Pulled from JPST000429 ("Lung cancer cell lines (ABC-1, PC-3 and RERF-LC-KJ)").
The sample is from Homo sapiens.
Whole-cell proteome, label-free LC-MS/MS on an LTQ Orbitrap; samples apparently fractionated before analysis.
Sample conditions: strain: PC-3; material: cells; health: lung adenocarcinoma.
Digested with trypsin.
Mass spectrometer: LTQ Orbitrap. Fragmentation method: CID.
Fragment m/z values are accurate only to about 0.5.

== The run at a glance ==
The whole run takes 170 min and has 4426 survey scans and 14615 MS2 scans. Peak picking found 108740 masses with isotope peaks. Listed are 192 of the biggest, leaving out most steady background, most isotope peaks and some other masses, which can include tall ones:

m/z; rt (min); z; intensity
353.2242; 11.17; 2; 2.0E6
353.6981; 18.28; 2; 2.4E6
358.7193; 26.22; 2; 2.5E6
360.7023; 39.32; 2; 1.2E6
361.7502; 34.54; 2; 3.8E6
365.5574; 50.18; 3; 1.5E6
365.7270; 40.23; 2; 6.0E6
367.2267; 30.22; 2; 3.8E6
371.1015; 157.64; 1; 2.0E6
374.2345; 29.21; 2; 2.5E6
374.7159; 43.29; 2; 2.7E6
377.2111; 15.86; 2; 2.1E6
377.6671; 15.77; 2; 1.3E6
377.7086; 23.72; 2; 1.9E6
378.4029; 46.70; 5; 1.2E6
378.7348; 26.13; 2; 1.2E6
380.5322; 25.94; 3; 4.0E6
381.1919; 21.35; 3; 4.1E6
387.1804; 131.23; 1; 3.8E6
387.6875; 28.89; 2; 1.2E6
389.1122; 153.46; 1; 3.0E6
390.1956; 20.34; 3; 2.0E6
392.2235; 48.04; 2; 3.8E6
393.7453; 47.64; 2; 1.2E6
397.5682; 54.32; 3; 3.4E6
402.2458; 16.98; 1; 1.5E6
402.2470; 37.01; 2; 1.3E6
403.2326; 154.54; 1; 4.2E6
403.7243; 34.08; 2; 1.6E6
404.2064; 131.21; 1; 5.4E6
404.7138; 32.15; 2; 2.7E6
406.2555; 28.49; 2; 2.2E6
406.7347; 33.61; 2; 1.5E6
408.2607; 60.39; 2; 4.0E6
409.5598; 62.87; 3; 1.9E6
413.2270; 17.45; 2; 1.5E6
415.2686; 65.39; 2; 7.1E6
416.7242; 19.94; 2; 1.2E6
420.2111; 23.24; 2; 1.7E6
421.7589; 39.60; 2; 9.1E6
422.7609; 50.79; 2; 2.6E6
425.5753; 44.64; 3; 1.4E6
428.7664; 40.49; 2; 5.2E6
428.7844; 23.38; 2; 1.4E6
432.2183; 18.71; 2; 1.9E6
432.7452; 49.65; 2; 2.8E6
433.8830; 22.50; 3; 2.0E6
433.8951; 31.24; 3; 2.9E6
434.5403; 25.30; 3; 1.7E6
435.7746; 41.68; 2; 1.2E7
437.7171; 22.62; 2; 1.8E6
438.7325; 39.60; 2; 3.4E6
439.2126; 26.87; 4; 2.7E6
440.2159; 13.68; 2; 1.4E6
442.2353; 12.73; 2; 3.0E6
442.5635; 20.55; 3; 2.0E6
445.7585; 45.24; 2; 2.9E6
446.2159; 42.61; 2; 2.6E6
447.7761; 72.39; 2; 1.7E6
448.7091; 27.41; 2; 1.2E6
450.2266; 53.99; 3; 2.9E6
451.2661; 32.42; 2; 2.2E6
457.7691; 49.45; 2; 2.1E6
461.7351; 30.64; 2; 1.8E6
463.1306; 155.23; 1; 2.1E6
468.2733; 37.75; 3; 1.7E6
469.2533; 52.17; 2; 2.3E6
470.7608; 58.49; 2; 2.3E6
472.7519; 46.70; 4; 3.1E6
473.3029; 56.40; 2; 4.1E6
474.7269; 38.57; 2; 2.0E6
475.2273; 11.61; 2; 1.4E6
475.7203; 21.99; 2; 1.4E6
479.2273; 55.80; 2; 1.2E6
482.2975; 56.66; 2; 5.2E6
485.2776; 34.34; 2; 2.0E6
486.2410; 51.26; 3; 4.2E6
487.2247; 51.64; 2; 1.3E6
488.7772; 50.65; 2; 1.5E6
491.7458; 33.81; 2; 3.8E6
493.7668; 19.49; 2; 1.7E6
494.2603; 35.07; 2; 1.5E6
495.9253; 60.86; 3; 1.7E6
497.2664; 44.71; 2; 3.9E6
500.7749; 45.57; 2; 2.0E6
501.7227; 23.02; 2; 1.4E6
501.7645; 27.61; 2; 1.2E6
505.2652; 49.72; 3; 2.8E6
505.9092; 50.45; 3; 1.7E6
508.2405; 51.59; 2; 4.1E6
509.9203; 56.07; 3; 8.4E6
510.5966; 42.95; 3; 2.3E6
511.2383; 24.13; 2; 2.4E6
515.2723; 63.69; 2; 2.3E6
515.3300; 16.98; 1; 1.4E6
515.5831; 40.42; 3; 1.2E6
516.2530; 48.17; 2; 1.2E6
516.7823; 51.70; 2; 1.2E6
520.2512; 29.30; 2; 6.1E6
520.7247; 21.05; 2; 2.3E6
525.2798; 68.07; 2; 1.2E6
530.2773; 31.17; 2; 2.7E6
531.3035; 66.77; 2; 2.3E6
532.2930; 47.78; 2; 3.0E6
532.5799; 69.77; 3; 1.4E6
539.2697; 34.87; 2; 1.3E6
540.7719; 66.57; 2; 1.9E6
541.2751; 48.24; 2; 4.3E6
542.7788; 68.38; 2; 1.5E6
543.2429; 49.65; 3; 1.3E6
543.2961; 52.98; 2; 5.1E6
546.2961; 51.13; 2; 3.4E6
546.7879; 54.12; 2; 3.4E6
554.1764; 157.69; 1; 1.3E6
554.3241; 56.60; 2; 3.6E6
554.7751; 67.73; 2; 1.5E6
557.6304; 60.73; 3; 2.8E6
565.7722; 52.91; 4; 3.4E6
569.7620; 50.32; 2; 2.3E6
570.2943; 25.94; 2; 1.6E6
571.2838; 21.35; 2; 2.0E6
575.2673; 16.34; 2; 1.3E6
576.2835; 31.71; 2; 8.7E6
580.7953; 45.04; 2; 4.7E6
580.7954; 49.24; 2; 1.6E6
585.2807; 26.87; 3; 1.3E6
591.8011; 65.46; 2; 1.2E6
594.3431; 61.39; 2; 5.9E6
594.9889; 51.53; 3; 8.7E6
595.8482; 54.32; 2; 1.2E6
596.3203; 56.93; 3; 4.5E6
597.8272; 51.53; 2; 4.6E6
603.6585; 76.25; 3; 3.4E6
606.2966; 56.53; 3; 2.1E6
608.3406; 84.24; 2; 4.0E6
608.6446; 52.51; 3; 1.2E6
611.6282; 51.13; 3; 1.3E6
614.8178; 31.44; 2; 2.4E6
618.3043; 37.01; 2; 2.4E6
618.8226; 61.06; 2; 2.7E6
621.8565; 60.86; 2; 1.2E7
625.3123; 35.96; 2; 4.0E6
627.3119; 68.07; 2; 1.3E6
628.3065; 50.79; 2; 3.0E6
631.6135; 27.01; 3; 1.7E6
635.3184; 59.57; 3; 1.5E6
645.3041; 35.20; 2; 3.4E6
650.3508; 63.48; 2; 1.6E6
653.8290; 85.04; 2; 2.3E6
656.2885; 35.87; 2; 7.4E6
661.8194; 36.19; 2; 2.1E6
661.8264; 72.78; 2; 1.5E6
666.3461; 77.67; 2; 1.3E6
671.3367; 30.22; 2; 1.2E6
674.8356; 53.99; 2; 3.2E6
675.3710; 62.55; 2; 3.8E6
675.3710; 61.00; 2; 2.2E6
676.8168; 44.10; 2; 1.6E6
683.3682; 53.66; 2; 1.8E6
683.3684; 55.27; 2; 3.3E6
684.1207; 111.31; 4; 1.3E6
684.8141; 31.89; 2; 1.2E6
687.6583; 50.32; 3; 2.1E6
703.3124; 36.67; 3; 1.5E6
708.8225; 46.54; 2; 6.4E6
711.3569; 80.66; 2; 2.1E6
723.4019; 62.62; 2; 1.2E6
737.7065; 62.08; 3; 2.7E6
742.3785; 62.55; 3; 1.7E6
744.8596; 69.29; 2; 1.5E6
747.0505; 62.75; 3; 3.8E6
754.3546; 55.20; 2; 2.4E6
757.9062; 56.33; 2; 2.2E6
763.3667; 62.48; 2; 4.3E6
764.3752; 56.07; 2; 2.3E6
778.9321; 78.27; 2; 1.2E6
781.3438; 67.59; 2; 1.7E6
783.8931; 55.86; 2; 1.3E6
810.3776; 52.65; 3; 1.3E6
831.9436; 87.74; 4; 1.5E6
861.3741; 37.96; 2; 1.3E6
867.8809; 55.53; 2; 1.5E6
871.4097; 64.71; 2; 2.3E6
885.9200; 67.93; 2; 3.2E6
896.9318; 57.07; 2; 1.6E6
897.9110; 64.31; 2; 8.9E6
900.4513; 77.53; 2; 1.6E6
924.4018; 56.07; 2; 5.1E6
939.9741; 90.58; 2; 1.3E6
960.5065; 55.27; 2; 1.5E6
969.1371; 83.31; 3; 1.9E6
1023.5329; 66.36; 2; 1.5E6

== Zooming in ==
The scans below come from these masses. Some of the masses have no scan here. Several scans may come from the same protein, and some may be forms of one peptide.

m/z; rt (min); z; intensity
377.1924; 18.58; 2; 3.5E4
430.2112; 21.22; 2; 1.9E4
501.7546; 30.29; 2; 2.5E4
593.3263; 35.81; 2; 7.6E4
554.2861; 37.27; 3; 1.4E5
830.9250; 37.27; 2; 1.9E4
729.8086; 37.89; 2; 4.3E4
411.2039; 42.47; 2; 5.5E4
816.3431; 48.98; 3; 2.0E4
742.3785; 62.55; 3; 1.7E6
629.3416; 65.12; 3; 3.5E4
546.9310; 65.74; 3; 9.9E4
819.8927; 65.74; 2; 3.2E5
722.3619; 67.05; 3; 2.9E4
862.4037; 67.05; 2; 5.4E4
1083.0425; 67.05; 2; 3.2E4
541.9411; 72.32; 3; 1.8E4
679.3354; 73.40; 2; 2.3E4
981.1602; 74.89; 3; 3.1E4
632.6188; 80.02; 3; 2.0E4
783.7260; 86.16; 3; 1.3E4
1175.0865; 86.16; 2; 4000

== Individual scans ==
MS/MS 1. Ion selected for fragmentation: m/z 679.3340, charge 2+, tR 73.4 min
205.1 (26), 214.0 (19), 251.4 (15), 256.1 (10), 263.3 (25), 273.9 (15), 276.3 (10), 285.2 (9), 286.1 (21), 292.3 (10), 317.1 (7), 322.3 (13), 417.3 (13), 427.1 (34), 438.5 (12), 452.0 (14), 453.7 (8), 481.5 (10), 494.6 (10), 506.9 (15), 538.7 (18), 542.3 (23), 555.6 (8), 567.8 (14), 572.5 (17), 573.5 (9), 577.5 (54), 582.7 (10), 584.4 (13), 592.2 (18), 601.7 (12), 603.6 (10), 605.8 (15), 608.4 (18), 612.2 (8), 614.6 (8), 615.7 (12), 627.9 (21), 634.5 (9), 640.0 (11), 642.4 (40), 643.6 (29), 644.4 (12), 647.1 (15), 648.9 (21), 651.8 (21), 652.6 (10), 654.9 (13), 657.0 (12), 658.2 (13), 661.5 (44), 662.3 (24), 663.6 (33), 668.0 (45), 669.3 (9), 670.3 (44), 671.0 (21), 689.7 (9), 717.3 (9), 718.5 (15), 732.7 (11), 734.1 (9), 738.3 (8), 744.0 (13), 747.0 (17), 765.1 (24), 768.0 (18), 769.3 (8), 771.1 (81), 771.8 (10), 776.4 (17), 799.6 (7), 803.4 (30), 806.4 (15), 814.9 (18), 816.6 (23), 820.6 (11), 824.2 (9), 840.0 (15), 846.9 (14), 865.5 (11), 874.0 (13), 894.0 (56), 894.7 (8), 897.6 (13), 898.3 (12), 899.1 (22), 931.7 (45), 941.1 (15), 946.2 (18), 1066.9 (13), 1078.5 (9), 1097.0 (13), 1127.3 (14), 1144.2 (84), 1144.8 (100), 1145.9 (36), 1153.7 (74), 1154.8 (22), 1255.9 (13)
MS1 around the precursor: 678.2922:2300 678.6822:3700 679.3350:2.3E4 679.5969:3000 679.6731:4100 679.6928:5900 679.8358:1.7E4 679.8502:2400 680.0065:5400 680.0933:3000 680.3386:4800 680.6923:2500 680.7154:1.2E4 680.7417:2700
Peak assignments: 205.1: y1 | 292.3: y2 | 542.3: y4 | 803.4: y6 | 931.7: y7 | 1144.8: y9 | 214.0: b2 | 427.1: b4 | 669.3: b6 | 816.6: b7 | 1153.7: b10 | 577.5: b10²⁺ | 799.6: b7-NH3 | 670.3: parent-H2O²⁺ | 1145.9: y9 iso1 | 1154.8: b10 iso1
Candidate: NVNVQNFHISW, probability 0.98
Protein: Alpha-actinin-4 (ACTN4, O43707)

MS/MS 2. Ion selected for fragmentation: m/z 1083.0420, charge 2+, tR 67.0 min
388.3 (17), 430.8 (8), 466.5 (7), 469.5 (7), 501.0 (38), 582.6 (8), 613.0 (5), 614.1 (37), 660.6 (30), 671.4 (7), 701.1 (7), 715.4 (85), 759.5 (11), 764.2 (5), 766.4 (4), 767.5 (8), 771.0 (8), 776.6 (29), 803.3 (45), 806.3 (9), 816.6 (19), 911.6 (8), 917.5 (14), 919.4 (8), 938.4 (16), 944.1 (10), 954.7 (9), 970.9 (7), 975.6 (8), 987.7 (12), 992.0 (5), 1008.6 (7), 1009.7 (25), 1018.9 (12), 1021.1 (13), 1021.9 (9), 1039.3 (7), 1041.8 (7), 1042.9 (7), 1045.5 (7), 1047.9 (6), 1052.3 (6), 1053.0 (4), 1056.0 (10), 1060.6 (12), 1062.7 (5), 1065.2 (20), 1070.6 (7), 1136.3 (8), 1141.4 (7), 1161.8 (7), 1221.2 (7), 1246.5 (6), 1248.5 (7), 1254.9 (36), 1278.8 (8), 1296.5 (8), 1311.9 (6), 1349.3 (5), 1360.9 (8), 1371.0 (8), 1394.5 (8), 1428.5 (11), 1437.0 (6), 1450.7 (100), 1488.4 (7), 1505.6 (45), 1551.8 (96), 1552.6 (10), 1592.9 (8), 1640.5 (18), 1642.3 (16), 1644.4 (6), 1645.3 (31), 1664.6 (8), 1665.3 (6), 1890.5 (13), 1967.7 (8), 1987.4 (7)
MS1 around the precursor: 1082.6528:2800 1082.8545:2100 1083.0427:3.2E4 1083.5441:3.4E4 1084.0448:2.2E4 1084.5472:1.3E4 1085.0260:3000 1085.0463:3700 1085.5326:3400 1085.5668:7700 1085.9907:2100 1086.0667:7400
Peak assignments: 660.6: y6 | 759.5: y7 | 816.6: y8 | 917.5: y9 | 1254.9: y11 | 1450.7: y13 | 1551.8: y14 | 776.6: y14²⁺ | 1664.6: y15 | 1018.9: y18²⁺ | 388.3: b3 | 501.0: b4 | 614.1: b5 | 715.4: b6 | 911.6: b8 | 1248.5: b10 | 1505.6: b13 | 1592.9: b14 | 767.5: y14-H2O²⁺ | 1009.7: y18-H2O²⁺
Candidate: [+42.0106]-SEEIITPVYC[+71.0371]TGVSAQVQK, probability 0.90
Protein: Calpain-1 catalytic subunit (CAPN1, P07384)

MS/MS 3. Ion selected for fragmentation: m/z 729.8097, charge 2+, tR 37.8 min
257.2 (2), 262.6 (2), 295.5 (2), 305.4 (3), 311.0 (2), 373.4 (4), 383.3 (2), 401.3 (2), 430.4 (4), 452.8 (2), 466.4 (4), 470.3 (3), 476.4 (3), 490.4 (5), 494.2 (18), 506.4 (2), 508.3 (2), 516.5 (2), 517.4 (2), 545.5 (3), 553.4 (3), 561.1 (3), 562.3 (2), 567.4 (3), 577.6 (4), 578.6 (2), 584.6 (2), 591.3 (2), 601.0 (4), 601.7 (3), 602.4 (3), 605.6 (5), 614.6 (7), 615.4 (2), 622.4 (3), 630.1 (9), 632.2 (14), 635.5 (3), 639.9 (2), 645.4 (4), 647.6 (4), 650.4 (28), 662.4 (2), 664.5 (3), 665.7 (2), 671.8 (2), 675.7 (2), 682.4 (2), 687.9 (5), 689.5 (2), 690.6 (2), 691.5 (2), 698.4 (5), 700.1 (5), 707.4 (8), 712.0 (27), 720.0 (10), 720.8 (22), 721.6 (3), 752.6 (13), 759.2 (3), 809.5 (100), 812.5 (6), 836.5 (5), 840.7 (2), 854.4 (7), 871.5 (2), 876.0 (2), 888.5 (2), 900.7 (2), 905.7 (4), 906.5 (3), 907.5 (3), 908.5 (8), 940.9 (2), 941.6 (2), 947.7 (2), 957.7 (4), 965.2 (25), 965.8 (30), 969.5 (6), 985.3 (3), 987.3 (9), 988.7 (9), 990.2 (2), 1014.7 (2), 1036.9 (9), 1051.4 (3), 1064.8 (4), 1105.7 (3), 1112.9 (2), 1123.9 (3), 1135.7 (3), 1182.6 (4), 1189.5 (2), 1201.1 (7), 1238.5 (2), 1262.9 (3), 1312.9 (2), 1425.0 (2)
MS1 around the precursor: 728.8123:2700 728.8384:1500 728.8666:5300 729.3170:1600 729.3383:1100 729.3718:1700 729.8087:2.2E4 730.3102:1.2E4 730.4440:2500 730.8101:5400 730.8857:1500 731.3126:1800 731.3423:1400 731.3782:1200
Peak assignments: 490.4: y5 | 605.6: y6 | 752.6: y7 | 809.5: y8 | 908.5: y9 | 965.8: y10 | 1036.9: y11 | 1238.5: y13 | 494.2: b5 | 650.4: b7 | 707.4: b8 | 854.4: b9 | 969.5: b10 | 1105.7: y12-H2O | 476.4: b5-H2O | 689.5: b8-H2O | 836.5: b9-H2O | 466.4: a5 | 720.8: parent-H2O²⁺
Candidate: GYDSAGVGFDGGNDK, probability 0.99
Protein: Glutamine--fructose-6-phosphate aminotransferase [isomerizing] 1 (GFPT1, Q06210)

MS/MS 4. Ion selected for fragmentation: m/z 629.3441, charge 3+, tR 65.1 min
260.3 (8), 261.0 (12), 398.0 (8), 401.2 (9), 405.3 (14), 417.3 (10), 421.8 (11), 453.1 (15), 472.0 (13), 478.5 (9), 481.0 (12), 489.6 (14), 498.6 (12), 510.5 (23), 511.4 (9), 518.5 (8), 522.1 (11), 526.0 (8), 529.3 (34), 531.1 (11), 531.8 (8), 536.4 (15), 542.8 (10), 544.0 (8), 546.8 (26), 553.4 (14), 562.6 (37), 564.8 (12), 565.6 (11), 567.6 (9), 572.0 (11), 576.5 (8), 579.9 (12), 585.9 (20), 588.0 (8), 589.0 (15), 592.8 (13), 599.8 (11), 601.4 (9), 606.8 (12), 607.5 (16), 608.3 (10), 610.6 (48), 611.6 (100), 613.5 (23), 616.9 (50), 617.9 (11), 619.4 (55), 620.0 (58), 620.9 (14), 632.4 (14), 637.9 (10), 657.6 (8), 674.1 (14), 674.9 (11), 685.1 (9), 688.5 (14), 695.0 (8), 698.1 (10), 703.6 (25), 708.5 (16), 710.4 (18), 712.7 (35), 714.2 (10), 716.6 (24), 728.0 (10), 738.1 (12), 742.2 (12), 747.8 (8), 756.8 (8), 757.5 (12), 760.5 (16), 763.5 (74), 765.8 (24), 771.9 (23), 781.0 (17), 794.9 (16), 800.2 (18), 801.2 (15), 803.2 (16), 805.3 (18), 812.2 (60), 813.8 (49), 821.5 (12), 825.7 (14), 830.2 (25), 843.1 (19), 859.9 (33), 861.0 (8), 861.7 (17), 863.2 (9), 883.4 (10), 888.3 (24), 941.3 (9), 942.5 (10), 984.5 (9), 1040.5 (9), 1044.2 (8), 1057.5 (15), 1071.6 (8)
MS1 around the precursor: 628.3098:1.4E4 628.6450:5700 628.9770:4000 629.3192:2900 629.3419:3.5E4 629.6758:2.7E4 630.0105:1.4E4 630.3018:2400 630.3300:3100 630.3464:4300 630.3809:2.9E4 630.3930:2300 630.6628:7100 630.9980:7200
Peak assignments: nothing assigned
Candidate: unidentified

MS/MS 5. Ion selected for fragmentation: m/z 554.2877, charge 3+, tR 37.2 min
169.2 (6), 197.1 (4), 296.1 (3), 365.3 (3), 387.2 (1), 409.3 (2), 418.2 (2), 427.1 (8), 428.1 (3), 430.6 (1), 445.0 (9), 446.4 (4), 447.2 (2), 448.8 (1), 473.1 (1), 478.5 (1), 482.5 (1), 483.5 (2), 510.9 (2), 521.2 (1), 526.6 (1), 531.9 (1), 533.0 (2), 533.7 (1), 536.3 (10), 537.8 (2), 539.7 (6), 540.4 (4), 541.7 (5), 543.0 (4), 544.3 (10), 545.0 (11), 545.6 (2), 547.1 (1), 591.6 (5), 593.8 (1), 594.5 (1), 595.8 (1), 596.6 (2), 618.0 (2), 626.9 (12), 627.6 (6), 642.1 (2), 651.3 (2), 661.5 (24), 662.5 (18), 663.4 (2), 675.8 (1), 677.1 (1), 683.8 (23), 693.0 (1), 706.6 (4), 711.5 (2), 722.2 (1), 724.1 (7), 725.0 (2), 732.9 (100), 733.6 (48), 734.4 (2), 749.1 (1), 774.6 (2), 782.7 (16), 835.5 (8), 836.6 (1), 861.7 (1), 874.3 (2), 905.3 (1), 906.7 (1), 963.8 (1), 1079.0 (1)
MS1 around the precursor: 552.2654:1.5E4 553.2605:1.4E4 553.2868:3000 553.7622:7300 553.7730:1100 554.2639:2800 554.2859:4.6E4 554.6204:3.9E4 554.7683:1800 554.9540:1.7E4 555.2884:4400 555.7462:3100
Peak assignments: 591.6: y5 | 706.6: y6 | 835.5: y7 | 626.9: y10²⁺ | 683.8: y11²⁺ | 732.9: y12²⁺ | 782.7: y13²⁺ | 536.3: b9²⁺ | 651.3: b11²⁺ | 724.1: y12-H2O²⁺ | 642.1: b11-H2O²⁺ | 169.2: a2 | 836.6: y7 iso1
Candidate: PVVIC[+71.0371]DKEDTETIK, probability 0.90
Protein: Glutamine--fructose-6-phosphate aminotransferase [isomerizing] 1 (GFPT1, Q06210)

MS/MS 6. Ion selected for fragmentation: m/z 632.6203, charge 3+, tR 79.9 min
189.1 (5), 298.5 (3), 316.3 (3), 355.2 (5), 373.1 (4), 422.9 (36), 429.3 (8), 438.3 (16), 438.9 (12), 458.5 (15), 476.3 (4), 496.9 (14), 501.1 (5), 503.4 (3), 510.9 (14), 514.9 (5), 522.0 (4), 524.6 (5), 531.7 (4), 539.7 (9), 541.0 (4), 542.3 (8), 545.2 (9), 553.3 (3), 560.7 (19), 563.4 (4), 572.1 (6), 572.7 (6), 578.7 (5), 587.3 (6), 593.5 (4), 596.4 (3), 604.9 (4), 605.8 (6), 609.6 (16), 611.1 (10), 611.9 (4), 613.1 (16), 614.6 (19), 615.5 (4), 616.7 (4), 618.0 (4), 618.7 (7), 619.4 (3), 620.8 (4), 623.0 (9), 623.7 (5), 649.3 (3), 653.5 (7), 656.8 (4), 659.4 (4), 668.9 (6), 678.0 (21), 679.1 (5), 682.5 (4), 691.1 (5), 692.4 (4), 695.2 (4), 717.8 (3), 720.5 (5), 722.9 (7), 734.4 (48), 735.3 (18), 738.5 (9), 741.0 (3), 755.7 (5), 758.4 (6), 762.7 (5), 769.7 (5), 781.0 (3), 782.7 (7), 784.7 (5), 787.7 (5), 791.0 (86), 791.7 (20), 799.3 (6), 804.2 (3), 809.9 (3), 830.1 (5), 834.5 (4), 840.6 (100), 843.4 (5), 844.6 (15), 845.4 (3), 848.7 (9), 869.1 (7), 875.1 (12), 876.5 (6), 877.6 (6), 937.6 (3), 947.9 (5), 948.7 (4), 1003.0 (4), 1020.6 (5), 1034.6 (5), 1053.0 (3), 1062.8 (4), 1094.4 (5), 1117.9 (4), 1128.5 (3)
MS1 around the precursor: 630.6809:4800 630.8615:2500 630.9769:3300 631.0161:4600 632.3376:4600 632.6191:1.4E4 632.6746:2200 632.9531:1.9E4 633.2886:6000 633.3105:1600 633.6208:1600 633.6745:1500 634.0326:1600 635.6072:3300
Peak assignments: 844.6: y6 | 422.9: y6²⁺ | 458.5: y7²⁺ | 539.7: y8²⁺ | 678.0: y10²⁺ | 734.4: y11²⁺ | 791.0: y12²⁺ | 840.6: y13²⁺ | 316.3: b3 | 429.3: b4 | 542.3: b5 | 845.4: y6 iso1
Candidate: DTVLLEFYAPWC[+71.0371]GHC[+71.0371], probability 0.75
Protein: Protein disulfide-isomerase A4 (PDIA4, P13667), if the peptide is right

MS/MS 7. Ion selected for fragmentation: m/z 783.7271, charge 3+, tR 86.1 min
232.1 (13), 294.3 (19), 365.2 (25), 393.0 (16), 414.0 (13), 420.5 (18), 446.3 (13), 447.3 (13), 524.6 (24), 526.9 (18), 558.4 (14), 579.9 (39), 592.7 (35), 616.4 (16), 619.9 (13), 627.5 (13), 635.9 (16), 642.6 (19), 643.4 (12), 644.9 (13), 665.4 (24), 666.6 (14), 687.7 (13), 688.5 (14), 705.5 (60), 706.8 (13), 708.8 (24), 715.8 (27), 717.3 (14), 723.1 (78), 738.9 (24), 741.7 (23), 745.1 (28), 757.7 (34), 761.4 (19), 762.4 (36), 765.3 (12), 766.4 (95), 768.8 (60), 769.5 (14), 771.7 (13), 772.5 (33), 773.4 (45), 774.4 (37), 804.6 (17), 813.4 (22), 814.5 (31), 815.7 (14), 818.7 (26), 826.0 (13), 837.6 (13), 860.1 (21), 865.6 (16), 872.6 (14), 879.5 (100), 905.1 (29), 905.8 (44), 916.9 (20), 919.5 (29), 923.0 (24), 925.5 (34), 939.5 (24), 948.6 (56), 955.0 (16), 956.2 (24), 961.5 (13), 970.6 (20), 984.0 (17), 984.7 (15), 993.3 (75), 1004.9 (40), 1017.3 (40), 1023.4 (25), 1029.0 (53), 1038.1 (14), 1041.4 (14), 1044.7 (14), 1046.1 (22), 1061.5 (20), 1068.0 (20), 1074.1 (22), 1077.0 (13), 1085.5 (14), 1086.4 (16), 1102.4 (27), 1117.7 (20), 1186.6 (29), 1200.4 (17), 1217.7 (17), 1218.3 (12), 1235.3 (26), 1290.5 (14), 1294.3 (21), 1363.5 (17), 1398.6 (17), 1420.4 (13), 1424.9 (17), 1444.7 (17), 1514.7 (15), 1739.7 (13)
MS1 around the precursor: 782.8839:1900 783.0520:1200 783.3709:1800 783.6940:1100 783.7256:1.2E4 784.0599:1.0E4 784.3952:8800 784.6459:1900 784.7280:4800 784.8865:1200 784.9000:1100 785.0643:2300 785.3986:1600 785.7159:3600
Peak assignments: 294.3: y2 | 365.2: y3 | 592.7: y5 | 705.5: y6 | 818.7: y7 | 905.8: y8 | 1004.9: y9 | 1017.3: b9 | 1217.7: b11 | 1444.7: b13 | 723.1: b13²⁺ | 879.5: b16²⁺ | 993.3: b18²⁺ | 1029.0: b19²⁺ | 688.5: y6-NH3 | 766.4: y14²⁺ or b14²⁺ | 1102.4: b20²⁺ or y20-H2O²⁺
Candidate: QDM[Oxidation]PSEDVVSLQVSLINLAM[Oxidation]K, probability 0.99
Protein: Vacuolar protein sorting-associated protein 35 (VPS35, Q96QK1)

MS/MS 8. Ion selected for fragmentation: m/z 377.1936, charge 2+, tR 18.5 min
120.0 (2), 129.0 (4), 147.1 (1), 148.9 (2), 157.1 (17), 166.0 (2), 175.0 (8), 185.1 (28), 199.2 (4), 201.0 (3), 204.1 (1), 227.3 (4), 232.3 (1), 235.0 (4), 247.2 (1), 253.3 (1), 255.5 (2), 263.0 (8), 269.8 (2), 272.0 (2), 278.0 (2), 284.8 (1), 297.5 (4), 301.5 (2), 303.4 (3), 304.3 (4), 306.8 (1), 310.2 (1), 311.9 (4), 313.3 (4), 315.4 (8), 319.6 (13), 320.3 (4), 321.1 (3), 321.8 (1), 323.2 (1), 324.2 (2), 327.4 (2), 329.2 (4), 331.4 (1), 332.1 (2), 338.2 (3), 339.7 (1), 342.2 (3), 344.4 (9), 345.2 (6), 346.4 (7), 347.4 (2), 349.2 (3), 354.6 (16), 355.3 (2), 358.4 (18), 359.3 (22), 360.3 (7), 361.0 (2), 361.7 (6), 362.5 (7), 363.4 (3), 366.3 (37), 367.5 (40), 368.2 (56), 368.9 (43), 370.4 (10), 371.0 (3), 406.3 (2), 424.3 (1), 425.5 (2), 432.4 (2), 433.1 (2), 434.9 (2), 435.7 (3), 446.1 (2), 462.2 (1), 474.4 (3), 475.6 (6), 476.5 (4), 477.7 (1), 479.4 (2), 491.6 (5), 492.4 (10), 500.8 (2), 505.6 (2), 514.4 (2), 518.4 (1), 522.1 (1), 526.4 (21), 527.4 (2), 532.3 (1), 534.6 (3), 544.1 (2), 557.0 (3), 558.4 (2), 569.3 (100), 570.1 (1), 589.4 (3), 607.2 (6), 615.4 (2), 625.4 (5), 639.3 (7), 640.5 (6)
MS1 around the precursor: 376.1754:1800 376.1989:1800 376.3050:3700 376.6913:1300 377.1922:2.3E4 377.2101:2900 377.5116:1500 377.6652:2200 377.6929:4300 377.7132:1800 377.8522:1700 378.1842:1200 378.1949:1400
Peak assignments: 406.3: y4 | 569.3: y5 | 185.1: b2 | 157.1: a2 | 320.3: a3 | 368.2: parent-H2O²⁺
Candidate: LAYSN[Deamidated]GK, probability 0.95
Protein: Exportin-1 (XPO1, O14980)

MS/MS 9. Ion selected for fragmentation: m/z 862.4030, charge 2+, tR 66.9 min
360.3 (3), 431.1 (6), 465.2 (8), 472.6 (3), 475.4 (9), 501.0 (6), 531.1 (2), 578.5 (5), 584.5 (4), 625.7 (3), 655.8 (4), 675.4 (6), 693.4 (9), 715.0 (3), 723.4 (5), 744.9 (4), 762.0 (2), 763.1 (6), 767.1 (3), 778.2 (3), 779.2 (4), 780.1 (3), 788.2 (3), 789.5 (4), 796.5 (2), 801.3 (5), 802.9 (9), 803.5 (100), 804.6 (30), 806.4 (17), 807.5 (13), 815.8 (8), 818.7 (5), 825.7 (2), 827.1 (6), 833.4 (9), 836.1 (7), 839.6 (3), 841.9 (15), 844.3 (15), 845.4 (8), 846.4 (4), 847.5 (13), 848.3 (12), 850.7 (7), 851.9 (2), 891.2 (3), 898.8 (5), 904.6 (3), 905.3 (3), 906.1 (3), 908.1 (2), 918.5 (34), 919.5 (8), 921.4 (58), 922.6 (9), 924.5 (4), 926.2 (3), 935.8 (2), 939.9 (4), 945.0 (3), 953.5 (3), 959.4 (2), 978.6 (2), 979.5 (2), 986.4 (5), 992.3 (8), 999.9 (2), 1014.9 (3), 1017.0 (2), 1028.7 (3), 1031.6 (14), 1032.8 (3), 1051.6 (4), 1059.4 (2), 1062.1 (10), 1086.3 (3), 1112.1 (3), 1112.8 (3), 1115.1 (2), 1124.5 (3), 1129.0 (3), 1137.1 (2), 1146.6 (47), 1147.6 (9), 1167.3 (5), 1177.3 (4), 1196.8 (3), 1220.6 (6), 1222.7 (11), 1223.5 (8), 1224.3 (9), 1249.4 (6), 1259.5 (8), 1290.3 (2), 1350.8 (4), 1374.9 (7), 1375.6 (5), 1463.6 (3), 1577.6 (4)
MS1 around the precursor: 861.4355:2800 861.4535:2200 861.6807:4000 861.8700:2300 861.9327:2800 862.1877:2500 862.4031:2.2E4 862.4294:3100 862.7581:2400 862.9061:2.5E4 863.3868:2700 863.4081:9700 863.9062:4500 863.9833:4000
Peak assignments: 475.4: y4 | 803.5: y7 | 918.5: y8 | 1031.6: y9 | 1146.6: y10 | 465.2: b4 | 693.4: b6 | 806.4: b7 | 921.4: b8 | 1463.6: b13 | 1577.6: b14 | 675.4: b6-H2O | 804.6: y7 iso1 | 919.5: y8 iso1 | 922.6: b8 iso1 | 1147.6: y10 iso1
Candidate: FMADIDLDPGC[+71.0371]TLNK, probability 0.90
Protein: Threonine--tRNA ligase 1, cytoplasmic (TARS1, P26639)

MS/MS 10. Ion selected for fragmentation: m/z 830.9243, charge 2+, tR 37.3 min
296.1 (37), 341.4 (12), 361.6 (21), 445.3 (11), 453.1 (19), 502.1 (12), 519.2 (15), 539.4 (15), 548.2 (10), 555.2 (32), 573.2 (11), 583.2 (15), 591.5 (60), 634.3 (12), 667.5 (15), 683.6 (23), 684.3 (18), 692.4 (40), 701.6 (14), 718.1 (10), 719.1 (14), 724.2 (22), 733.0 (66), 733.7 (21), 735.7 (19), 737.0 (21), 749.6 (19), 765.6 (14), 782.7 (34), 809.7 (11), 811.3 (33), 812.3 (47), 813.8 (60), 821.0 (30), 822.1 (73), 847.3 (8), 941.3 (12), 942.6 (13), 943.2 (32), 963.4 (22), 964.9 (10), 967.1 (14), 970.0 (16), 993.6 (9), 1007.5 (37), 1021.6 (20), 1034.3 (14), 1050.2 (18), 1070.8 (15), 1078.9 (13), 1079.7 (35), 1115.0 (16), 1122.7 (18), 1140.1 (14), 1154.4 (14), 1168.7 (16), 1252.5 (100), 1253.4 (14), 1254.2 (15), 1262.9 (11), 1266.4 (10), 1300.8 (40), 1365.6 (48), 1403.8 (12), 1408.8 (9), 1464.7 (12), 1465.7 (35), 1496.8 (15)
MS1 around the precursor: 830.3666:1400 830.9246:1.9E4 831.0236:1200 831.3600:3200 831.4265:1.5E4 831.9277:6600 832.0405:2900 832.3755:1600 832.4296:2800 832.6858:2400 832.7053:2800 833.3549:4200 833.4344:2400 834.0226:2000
The same neutral mass as scan 5, at another charge and at about the same time. Recurring here: scan 5's y5, y11²⁺, y12²⁺ and y13²⁺.
Peak assignments: 591.5: y5 | 963.4: y8 | 1252.5: y10 | 1365.6: y11 | 683.6: y11²⁺ | 1464.7: y12 | 733.0: y12²⁺ | 782.7: y13²⁺ | 296.1: b3 | 583.2: b5 | 1300.8: b11 | 573.2: y5-H2O | 1154.4: b10-NH3 | 1496.8: b13-H2O | 555.2: a5 | 822.1: parent-H2O²⁺ | 1253.4: y10 iso1
Candidate: PVVIC[+71.0371]DKEDTETIK, probability 0.90
Protein: Glutamine--fructose-6-phosphate aminotransferase [isomerizing] 1 (GFPT1, Q06210)

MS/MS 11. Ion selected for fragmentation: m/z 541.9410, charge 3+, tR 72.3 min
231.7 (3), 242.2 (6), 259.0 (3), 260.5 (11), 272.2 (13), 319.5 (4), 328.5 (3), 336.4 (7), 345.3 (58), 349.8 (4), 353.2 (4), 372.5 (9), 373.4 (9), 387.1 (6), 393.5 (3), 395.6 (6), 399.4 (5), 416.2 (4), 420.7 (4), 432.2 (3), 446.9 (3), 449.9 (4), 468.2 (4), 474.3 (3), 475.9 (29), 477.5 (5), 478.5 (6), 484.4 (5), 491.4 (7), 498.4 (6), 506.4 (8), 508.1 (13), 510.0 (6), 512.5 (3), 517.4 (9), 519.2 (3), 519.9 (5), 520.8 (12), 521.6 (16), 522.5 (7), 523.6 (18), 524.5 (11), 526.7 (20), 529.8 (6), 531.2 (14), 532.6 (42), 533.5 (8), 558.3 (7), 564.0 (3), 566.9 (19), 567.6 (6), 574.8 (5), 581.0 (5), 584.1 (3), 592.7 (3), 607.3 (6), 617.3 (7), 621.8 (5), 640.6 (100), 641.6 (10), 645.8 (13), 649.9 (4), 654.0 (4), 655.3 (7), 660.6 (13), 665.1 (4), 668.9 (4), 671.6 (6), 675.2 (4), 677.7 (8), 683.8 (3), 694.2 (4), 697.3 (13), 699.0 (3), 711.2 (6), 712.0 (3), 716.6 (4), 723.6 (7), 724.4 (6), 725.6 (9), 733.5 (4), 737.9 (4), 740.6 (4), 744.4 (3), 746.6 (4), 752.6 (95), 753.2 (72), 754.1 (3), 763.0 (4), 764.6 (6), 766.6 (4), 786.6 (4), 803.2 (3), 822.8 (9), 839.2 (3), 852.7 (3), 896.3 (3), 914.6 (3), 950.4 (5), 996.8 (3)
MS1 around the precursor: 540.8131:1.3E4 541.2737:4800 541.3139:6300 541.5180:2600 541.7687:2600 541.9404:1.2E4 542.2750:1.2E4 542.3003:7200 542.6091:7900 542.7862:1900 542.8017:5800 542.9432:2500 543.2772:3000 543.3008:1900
Peak assignments: 272.2: y2 | 508.1: y4 | 531.2: y8²⁺ | 566.9: y9²⁺ | 640.6: y10²⁺ | 697.3: y11²⁺ | 345.3: b3 | 725.6: y12²⁺ or b12²⁺
Candidate: C[+71.0371]GIFAYLNYHVPR, probability 0.90
Protein: Glutamine--fructose-6-phosphate aminotransferase [isomerizing] 1 (GFPT1, Q06210)

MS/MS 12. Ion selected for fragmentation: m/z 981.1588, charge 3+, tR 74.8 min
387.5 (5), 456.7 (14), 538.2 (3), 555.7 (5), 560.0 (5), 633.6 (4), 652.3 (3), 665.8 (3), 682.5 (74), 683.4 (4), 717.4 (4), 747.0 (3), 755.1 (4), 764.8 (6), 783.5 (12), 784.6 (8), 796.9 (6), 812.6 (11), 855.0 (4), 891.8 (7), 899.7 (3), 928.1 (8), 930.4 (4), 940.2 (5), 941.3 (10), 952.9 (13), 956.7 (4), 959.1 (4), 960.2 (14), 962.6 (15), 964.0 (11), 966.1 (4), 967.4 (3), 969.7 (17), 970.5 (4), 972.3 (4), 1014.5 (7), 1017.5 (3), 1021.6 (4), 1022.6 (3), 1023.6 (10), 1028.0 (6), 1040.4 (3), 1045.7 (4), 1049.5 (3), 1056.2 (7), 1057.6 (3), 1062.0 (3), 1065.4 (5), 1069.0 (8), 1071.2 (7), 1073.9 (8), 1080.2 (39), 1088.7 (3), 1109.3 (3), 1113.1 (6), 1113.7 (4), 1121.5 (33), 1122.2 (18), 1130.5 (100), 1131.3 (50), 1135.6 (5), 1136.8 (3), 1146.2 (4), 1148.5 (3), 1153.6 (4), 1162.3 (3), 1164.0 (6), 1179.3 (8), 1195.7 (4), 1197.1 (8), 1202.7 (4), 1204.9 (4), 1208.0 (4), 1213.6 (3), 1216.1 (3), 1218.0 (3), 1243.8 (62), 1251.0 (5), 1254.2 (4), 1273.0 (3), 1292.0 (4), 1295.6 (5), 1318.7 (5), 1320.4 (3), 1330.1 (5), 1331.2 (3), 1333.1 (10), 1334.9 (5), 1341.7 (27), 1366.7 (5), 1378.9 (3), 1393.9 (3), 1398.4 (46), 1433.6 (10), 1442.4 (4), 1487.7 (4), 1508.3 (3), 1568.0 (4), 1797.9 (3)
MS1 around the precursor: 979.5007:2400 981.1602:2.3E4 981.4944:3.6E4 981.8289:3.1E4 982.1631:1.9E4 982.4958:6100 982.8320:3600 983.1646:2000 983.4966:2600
Peak assignments: 682.5: y6 | 1318.7: y11 | 1433.6: y12 | 456.7: b7²⁺ | 755.1: b12²⁺ | 812.6: b13²⁺ | 1797.9: b14 | 899.7: b14²⁺ | 1130.5: b18²⁺ | 1179.3: b19²⁺ | 1243.8: b20²⁺ | 1341.7: b22²⁺ | 1398.4: b23²⁺ | 941.3: b15-H2O²⁺ | 783.5: y7 or b6 | 1023.6: b16²⁺ or b8-NH3 | 1080.2: b17²⁺ or y18²⁺ | 1333.1: b22-H2O²⁺ or b22-NH3²⁺ | 683.4: y6 iso1
Candidate: QHFIQEEQILEIDC[+71.0371]TM[+15.9949]LTPEPVLK, probability 0.90
Protein: Glycine--tRNA ligase (GARS1, P41250)

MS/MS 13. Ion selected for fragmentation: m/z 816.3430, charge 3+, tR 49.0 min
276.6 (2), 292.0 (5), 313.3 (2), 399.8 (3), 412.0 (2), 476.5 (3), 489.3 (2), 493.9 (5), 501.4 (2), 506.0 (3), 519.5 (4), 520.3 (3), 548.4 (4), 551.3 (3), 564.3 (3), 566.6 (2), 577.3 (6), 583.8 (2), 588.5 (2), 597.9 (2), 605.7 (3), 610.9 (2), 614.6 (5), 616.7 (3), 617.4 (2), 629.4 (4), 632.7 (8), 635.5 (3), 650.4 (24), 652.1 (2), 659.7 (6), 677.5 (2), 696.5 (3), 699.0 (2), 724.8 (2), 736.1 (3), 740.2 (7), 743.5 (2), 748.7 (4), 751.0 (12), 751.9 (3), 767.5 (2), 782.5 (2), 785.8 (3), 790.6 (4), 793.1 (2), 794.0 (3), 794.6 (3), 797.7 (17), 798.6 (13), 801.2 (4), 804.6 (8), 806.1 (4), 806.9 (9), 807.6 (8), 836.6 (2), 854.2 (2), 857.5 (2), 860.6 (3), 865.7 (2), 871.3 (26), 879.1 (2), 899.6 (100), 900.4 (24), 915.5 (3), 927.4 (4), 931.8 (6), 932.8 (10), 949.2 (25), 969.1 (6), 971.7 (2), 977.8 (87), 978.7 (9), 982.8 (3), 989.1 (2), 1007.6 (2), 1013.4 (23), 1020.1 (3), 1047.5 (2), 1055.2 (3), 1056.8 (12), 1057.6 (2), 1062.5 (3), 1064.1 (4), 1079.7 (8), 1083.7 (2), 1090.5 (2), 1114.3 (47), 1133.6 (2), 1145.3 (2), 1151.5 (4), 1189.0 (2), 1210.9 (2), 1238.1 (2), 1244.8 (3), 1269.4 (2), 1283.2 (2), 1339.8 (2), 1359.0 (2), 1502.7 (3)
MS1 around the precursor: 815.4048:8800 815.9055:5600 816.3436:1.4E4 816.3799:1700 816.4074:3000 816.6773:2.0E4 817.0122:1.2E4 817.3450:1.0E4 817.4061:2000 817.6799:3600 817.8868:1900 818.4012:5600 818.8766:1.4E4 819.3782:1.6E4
Peak assignments: 577.3: y5 | 899.6: y16²⁺ | 949.2: y17²⁺ | 977.8: y18²⁺ | 1013.4: y19²⁺ | 1056.8: y20²⁺ | 1114.3: y21²⁺ | 551.3: b6 | 650.4: b7 | 1064.1: b21²⁺ | 797.7: y14²⁺ or y22³⁺ | 871.3: b17²⁺ or y15²⁺
Candidate: GYDSAGVGFDGGNDKDWEANAC[+71.0371]K, probability 0.90
Protein: Glutamine--fructose-6-phosphate aminotransferase [isomerizing] 1 (GFPT1, Q06210)

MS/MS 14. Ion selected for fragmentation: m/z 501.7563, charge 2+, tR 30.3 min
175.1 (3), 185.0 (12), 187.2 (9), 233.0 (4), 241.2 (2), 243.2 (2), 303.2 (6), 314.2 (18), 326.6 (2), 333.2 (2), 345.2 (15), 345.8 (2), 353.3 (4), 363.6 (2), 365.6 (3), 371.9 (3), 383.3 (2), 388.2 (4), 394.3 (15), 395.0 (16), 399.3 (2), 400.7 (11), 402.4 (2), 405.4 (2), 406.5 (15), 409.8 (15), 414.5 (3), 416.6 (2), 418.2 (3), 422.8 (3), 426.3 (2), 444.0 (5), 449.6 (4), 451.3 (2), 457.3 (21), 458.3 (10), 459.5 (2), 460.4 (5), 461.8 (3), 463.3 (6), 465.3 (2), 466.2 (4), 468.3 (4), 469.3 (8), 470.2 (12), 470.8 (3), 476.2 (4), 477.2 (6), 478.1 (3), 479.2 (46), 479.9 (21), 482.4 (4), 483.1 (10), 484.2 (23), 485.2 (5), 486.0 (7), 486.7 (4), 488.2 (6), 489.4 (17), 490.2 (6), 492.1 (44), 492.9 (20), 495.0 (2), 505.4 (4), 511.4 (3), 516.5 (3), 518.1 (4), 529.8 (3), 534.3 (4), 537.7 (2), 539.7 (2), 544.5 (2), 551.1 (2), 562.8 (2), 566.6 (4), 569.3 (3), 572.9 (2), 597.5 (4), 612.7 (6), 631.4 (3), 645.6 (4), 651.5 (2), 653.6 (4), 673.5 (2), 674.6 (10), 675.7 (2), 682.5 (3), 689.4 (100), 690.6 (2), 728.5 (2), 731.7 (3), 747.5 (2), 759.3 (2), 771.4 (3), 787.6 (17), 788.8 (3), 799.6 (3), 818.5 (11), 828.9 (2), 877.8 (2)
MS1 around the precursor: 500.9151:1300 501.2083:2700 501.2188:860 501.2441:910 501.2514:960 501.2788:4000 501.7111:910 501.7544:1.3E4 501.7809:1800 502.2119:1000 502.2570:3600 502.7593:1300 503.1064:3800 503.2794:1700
Peak assignments: 175.1: y1 | 406.5: y3 | 505.4: y4 | 689.4: y6 | 345.2: y6²⁺ | 818.5: y7 | 409.8: y7²⁺ | 185.0: b2 | 314.2: b3 | 771.4: b7 | 690.6: y6 iso1
Candidate: IAEPSVC[+71.0371]GR, probability 0.90
Protein: DNA replication licensing factor MCM4 (MCM4, P33991)

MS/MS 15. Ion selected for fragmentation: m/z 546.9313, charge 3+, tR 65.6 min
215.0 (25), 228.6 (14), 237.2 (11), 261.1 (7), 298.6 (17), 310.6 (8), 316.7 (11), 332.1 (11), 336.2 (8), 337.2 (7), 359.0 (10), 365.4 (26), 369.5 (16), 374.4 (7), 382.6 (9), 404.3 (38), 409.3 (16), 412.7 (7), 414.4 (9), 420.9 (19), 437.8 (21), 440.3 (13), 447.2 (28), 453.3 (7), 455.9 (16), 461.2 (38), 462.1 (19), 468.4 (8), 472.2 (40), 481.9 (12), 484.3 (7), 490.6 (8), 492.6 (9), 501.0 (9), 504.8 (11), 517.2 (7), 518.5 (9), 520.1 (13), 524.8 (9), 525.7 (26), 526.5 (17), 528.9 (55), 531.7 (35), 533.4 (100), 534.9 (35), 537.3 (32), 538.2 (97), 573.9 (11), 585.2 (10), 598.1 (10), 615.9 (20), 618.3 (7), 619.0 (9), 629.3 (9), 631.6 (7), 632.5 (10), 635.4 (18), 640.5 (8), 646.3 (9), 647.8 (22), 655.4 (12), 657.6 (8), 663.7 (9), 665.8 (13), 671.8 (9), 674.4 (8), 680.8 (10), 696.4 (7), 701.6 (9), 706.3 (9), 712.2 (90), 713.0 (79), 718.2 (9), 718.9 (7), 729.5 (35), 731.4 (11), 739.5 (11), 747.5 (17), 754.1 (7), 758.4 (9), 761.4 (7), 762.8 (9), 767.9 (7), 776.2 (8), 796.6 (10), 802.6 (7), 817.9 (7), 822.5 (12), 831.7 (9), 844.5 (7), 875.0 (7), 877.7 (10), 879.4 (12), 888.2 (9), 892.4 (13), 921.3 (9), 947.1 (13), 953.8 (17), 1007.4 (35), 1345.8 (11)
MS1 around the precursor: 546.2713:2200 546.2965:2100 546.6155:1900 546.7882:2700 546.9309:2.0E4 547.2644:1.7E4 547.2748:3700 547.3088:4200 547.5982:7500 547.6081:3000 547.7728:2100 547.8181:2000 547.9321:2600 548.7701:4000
Peak assignments: 404.3: y3 | 533.4: y4 | 632.5: y5 | 316.7: y5²⁺ | 747.5: y6 | 374.4: y6²⁺ | 455.9: y7²⁺ | 484.3: y8²⁺ | 472.2: b4 | 729.5: b7 | 365.4: b7²⁺ | 892.4: b8 | 1007.4: b9 | 618.3: b11²⁺
Candidate: AC[+71.0371]LISLGYDVENDR, probability 0.90
Protein: Alpha-actinin-4 (ACTN4, O43707)

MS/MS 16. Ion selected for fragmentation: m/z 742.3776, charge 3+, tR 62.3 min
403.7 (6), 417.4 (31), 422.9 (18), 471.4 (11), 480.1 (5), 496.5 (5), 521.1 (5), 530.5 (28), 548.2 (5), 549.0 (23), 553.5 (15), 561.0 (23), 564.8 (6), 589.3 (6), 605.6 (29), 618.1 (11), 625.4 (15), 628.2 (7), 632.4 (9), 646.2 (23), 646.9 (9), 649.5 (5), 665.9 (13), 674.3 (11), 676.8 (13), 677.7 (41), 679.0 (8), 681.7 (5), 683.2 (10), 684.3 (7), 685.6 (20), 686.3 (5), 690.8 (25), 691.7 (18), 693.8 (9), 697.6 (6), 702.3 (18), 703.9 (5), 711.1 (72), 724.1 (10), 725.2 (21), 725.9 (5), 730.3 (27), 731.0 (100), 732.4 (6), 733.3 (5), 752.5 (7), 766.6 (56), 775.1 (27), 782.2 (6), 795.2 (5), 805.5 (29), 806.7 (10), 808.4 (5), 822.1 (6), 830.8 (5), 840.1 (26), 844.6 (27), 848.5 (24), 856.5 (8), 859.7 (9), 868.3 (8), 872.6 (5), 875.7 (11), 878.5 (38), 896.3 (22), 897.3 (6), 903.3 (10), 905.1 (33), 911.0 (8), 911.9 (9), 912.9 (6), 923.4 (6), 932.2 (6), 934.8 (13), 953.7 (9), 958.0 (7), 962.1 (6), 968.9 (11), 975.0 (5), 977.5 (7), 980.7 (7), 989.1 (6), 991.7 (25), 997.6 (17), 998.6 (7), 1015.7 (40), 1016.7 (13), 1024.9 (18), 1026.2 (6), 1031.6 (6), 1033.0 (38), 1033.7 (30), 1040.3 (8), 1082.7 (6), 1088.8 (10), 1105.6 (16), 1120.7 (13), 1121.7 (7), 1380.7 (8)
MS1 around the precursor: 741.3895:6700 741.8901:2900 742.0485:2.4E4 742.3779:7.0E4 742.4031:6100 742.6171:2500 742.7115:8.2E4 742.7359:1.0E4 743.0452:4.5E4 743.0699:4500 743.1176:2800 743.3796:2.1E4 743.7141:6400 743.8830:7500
Peak assignments: 844.6: y7 | 422.9: y7²⁺ | 1015.7: y9 | 711.1: y12²⁺ | 775.1: y13²⁺ | 896.3: y15²⁺ | 677.7: b6 | 805.5: b7 | 934.8: b8 | 968.9: b17²⁺ | 1026.2: b18²⁺ | 417.4: b4-H2O | 731.0: b13-H2O²⁺ | 859.7: b15-H2O²⁺ | 903.3: b16-H2O²⁺ | 806.7: b7 iso1 | 1016.7: y9 iso1
Candidate: ILHAELQQ[Deamidated]YLGNPQESLDR, probability 0.50; else ILHAELQQYLGN[Deamidated]PQESLDR, probability 0.35; else ILHAELQ[Deamidated]QYLGNPQESLDR, probability 0.10
Protein: Trafficking protein particle complex subunit 12 (TRAPPC12, Q8WVT3)

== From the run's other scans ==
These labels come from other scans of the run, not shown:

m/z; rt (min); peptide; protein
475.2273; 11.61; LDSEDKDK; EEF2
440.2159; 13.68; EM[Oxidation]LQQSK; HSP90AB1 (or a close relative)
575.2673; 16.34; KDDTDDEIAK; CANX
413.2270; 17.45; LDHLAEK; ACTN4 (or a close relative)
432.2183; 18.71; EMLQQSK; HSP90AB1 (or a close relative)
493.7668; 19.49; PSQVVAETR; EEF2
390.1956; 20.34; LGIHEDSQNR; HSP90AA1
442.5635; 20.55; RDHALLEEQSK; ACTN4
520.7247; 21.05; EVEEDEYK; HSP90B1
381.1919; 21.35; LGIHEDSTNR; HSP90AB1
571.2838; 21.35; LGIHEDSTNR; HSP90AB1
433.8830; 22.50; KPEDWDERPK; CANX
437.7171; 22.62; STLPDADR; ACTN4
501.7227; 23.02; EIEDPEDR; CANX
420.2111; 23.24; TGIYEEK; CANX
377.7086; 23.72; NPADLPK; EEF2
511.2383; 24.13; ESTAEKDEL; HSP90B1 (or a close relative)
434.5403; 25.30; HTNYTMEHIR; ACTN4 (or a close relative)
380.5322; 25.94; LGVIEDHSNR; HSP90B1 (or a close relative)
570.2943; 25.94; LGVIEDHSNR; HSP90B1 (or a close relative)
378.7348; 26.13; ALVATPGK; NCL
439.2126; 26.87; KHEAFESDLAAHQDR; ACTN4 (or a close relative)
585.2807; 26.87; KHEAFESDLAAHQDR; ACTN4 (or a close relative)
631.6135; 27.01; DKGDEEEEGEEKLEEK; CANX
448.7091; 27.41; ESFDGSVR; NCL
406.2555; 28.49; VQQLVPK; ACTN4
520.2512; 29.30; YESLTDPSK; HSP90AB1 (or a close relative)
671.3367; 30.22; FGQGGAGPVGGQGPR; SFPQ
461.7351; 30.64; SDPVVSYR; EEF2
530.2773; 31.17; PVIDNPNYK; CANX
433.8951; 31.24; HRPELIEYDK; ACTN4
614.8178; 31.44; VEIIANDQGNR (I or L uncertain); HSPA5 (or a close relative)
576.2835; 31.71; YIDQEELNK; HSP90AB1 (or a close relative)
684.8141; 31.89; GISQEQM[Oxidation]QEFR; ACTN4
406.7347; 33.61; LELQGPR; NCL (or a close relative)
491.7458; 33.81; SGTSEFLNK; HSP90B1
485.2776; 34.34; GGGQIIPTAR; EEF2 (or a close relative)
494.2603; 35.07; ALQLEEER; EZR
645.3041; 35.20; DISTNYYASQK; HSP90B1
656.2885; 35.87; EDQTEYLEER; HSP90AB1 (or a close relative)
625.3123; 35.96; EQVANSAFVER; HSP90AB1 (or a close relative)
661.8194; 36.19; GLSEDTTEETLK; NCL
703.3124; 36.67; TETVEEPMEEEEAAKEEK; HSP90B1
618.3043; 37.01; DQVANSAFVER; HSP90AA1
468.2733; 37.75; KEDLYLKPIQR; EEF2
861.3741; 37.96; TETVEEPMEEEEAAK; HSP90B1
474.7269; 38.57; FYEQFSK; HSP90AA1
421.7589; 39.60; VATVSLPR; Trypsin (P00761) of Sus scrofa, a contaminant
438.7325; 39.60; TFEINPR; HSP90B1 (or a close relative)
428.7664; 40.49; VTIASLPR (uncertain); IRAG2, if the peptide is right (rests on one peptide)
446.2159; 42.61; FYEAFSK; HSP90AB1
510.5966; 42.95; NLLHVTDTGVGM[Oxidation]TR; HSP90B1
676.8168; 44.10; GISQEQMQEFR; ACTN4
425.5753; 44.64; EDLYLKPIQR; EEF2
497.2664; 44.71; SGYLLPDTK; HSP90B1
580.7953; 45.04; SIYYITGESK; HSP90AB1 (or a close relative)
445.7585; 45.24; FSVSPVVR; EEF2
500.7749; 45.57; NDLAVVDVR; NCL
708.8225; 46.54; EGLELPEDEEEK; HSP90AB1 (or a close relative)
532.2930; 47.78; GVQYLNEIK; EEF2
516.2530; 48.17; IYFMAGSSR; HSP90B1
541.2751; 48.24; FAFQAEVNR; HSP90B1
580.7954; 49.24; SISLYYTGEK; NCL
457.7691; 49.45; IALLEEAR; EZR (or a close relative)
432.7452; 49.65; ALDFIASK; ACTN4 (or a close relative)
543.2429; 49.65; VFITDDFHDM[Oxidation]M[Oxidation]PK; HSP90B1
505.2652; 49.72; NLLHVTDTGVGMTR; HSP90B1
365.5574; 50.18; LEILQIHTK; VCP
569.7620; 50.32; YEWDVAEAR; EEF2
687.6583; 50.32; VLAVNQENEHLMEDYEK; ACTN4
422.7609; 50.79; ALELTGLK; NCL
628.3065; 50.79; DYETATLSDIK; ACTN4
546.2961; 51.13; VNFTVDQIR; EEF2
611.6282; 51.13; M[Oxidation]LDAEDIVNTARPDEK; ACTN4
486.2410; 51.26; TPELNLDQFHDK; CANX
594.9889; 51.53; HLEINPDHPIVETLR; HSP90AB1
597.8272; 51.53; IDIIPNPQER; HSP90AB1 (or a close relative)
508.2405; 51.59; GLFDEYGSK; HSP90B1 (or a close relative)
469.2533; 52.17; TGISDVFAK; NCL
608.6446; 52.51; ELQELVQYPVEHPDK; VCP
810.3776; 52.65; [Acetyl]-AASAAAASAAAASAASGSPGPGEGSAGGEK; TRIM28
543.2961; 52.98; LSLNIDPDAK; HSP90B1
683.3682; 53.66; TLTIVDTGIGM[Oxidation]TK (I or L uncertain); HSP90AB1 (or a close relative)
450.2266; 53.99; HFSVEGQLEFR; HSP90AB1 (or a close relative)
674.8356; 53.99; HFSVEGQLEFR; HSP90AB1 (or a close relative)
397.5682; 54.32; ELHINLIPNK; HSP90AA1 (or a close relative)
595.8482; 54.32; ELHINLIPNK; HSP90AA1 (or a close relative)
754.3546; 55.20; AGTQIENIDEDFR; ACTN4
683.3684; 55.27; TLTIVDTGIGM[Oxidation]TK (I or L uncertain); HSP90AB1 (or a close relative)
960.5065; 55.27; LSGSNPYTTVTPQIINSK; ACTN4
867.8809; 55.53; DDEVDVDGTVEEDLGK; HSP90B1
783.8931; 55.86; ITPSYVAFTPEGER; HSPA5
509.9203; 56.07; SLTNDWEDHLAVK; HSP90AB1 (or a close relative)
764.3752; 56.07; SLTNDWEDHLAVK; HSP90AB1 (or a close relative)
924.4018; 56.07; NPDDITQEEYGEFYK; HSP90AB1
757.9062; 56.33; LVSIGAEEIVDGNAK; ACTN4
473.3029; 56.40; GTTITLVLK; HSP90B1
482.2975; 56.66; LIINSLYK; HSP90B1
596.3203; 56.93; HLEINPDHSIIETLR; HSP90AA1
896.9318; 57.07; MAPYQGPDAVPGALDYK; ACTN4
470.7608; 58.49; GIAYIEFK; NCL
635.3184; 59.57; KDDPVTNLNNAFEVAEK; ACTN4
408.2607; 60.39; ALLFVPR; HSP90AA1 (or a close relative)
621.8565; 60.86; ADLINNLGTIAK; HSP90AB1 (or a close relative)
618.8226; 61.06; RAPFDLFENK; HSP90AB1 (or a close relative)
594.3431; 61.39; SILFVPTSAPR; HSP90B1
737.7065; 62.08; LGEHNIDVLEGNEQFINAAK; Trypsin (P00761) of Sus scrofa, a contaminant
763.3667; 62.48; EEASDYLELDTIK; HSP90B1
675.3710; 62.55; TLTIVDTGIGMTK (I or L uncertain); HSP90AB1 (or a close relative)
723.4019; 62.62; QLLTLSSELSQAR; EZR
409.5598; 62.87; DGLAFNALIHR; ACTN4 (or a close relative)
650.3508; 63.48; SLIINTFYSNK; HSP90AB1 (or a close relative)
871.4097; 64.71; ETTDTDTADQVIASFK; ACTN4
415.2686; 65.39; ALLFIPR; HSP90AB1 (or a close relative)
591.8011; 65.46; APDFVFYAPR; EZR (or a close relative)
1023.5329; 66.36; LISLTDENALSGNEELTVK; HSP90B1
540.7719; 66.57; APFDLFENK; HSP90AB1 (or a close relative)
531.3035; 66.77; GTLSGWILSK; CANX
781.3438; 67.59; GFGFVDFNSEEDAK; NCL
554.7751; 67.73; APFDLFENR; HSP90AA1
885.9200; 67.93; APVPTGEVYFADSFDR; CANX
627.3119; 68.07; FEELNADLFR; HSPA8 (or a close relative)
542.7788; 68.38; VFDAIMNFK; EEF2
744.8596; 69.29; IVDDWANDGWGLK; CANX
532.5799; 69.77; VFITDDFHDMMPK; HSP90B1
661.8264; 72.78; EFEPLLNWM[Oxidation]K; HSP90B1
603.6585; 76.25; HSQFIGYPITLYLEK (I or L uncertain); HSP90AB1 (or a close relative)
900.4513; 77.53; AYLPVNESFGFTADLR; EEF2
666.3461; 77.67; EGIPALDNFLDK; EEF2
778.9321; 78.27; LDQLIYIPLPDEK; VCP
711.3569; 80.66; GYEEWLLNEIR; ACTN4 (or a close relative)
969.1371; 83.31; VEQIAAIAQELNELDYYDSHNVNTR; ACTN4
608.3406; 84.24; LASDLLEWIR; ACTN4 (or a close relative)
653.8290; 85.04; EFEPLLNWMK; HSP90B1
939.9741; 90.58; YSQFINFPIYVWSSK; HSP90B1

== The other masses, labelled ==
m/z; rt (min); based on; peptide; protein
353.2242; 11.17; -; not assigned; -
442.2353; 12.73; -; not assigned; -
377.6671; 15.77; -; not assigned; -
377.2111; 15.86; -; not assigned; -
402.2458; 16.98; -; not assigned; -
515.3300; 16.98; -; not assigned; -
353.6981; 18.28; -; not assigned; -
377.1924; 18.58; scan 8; LAYSN[Deamidated]GK; XPO1
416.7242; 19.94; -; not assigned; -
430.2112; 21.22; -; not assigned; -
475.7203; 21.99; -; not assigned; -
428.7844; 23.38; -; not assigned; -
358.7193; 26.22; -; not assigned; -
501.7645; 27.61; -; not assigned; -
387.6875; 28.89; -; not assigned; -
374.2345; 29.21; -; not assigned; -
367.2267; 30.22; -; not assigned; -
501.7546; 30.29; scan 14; IAEPSVC[+71.0371]GR; MCM4
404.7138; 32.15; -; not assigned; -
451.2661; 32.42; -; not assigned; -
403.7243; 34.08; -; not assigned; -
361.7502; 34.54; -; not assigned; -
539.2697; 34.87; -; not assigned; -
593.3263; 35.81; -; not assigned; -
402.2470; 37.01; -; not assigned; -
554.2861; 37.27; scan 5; PVVIC[+71.0371]DKEDTETIK; GFPT1
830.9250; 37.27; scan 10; PVVIC[+71.0371]DKEDTETIK; GFPT1
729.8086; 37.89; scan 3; GYDSAGVGFDGGNDK; GFPT1
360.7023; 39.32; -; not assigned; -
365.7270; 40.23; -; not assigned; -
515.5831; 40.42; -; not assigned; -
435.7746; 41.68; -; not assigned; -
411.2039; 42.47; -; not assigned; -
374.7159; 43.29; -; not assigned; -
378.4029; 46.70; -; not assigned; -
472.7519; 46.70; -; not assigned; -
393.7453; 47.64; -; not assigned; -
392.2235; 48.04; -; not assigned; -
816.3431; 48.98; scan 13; GYDSAGVGFDGGNDKDWEANAC[+71.0371]K; GFPT1
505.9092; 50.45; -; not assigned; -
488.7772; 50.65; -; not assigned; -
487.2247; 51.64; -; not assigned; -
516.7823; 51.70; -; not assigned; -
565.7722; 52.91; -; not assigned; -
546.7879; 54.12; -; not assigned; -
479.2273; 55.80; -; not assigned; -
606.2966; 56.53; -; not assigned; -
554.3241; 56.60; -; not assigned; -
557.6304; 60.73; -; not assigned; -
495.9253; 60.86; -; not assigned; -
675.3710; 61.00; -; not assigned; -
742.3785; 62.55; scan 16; ILHAELQQ[Deamidated]YLGNPQESLDR (site uncertain); TRAPPC12
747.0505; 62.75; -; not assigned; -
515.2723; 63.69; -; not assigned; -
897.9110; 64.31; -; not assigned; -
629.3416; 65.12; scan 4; not assigned; -
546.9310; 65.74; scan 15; AC[+71.0371]LISLGYDVENDR; ACTN4
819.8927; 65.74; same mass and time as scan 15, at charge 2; AC[+71.0371]LISLGYDVENDR; ACTN4
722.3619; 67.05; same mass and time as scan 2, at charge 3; [+42.0106]-SEEIITPVYC[+71.0371]TGVSAQVQK; CAPN1
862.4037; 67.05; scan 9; FMADIDLDPGC[+71.0371]TLNK; TARS1
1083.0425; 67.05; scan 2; [+42.0106]-SEEIITPVYC[+71.0371]TGVSAQVQK; CAPN1
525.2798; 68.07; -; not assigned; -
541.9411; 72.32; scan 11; C[+71.0371]GIFAYLNYHVPR; GFPT1
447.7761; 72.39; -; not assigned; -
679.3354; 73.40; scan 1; NVNVQNFHISW; ACTN4
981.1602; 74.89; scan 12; QHFIQEEQILEIDC[+71.0371]TM[+15.9949]LTPEPVLK; GARS1
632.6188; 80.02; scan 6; DTVLLEFYAPWC[+71.0371]GHC[+71.0371] (uncertain); PDIA4, if the peptide is right
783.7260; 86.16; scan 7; QDM[Oxidation]PSEDVVSLQVSLINLAM[Oxidation]K; VPS35
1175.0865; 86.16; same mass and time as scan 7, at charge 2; QDM[Oxidation]PSEDVVSLQVSLINLAM[Oxidation]K; VPS35
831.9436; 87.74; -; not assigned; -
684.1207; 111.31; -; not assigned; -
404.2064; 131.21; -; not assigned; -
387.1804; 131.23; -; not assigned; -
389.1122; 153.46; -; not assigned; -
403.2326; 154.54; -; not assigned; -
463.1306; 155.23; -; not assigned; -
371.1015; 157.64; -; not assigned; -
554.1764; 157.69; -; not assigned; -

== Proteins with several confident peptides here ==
- Scans 1 and 15: 2 peptides of Alpha-actinin-4 (ACTN4, O43707). These scans cover residues 182-192 and 792-805 of its 911 residues.
- Scans 3, 5, 10, 11 and 13: 4 peptides of Glutamine--fructose-6-phosphate aminotransferase [isomerizing] 1 (GFPT1, Q06210). These scans cover residues 2-14, 34-56 and 634-647 of its 699 residues.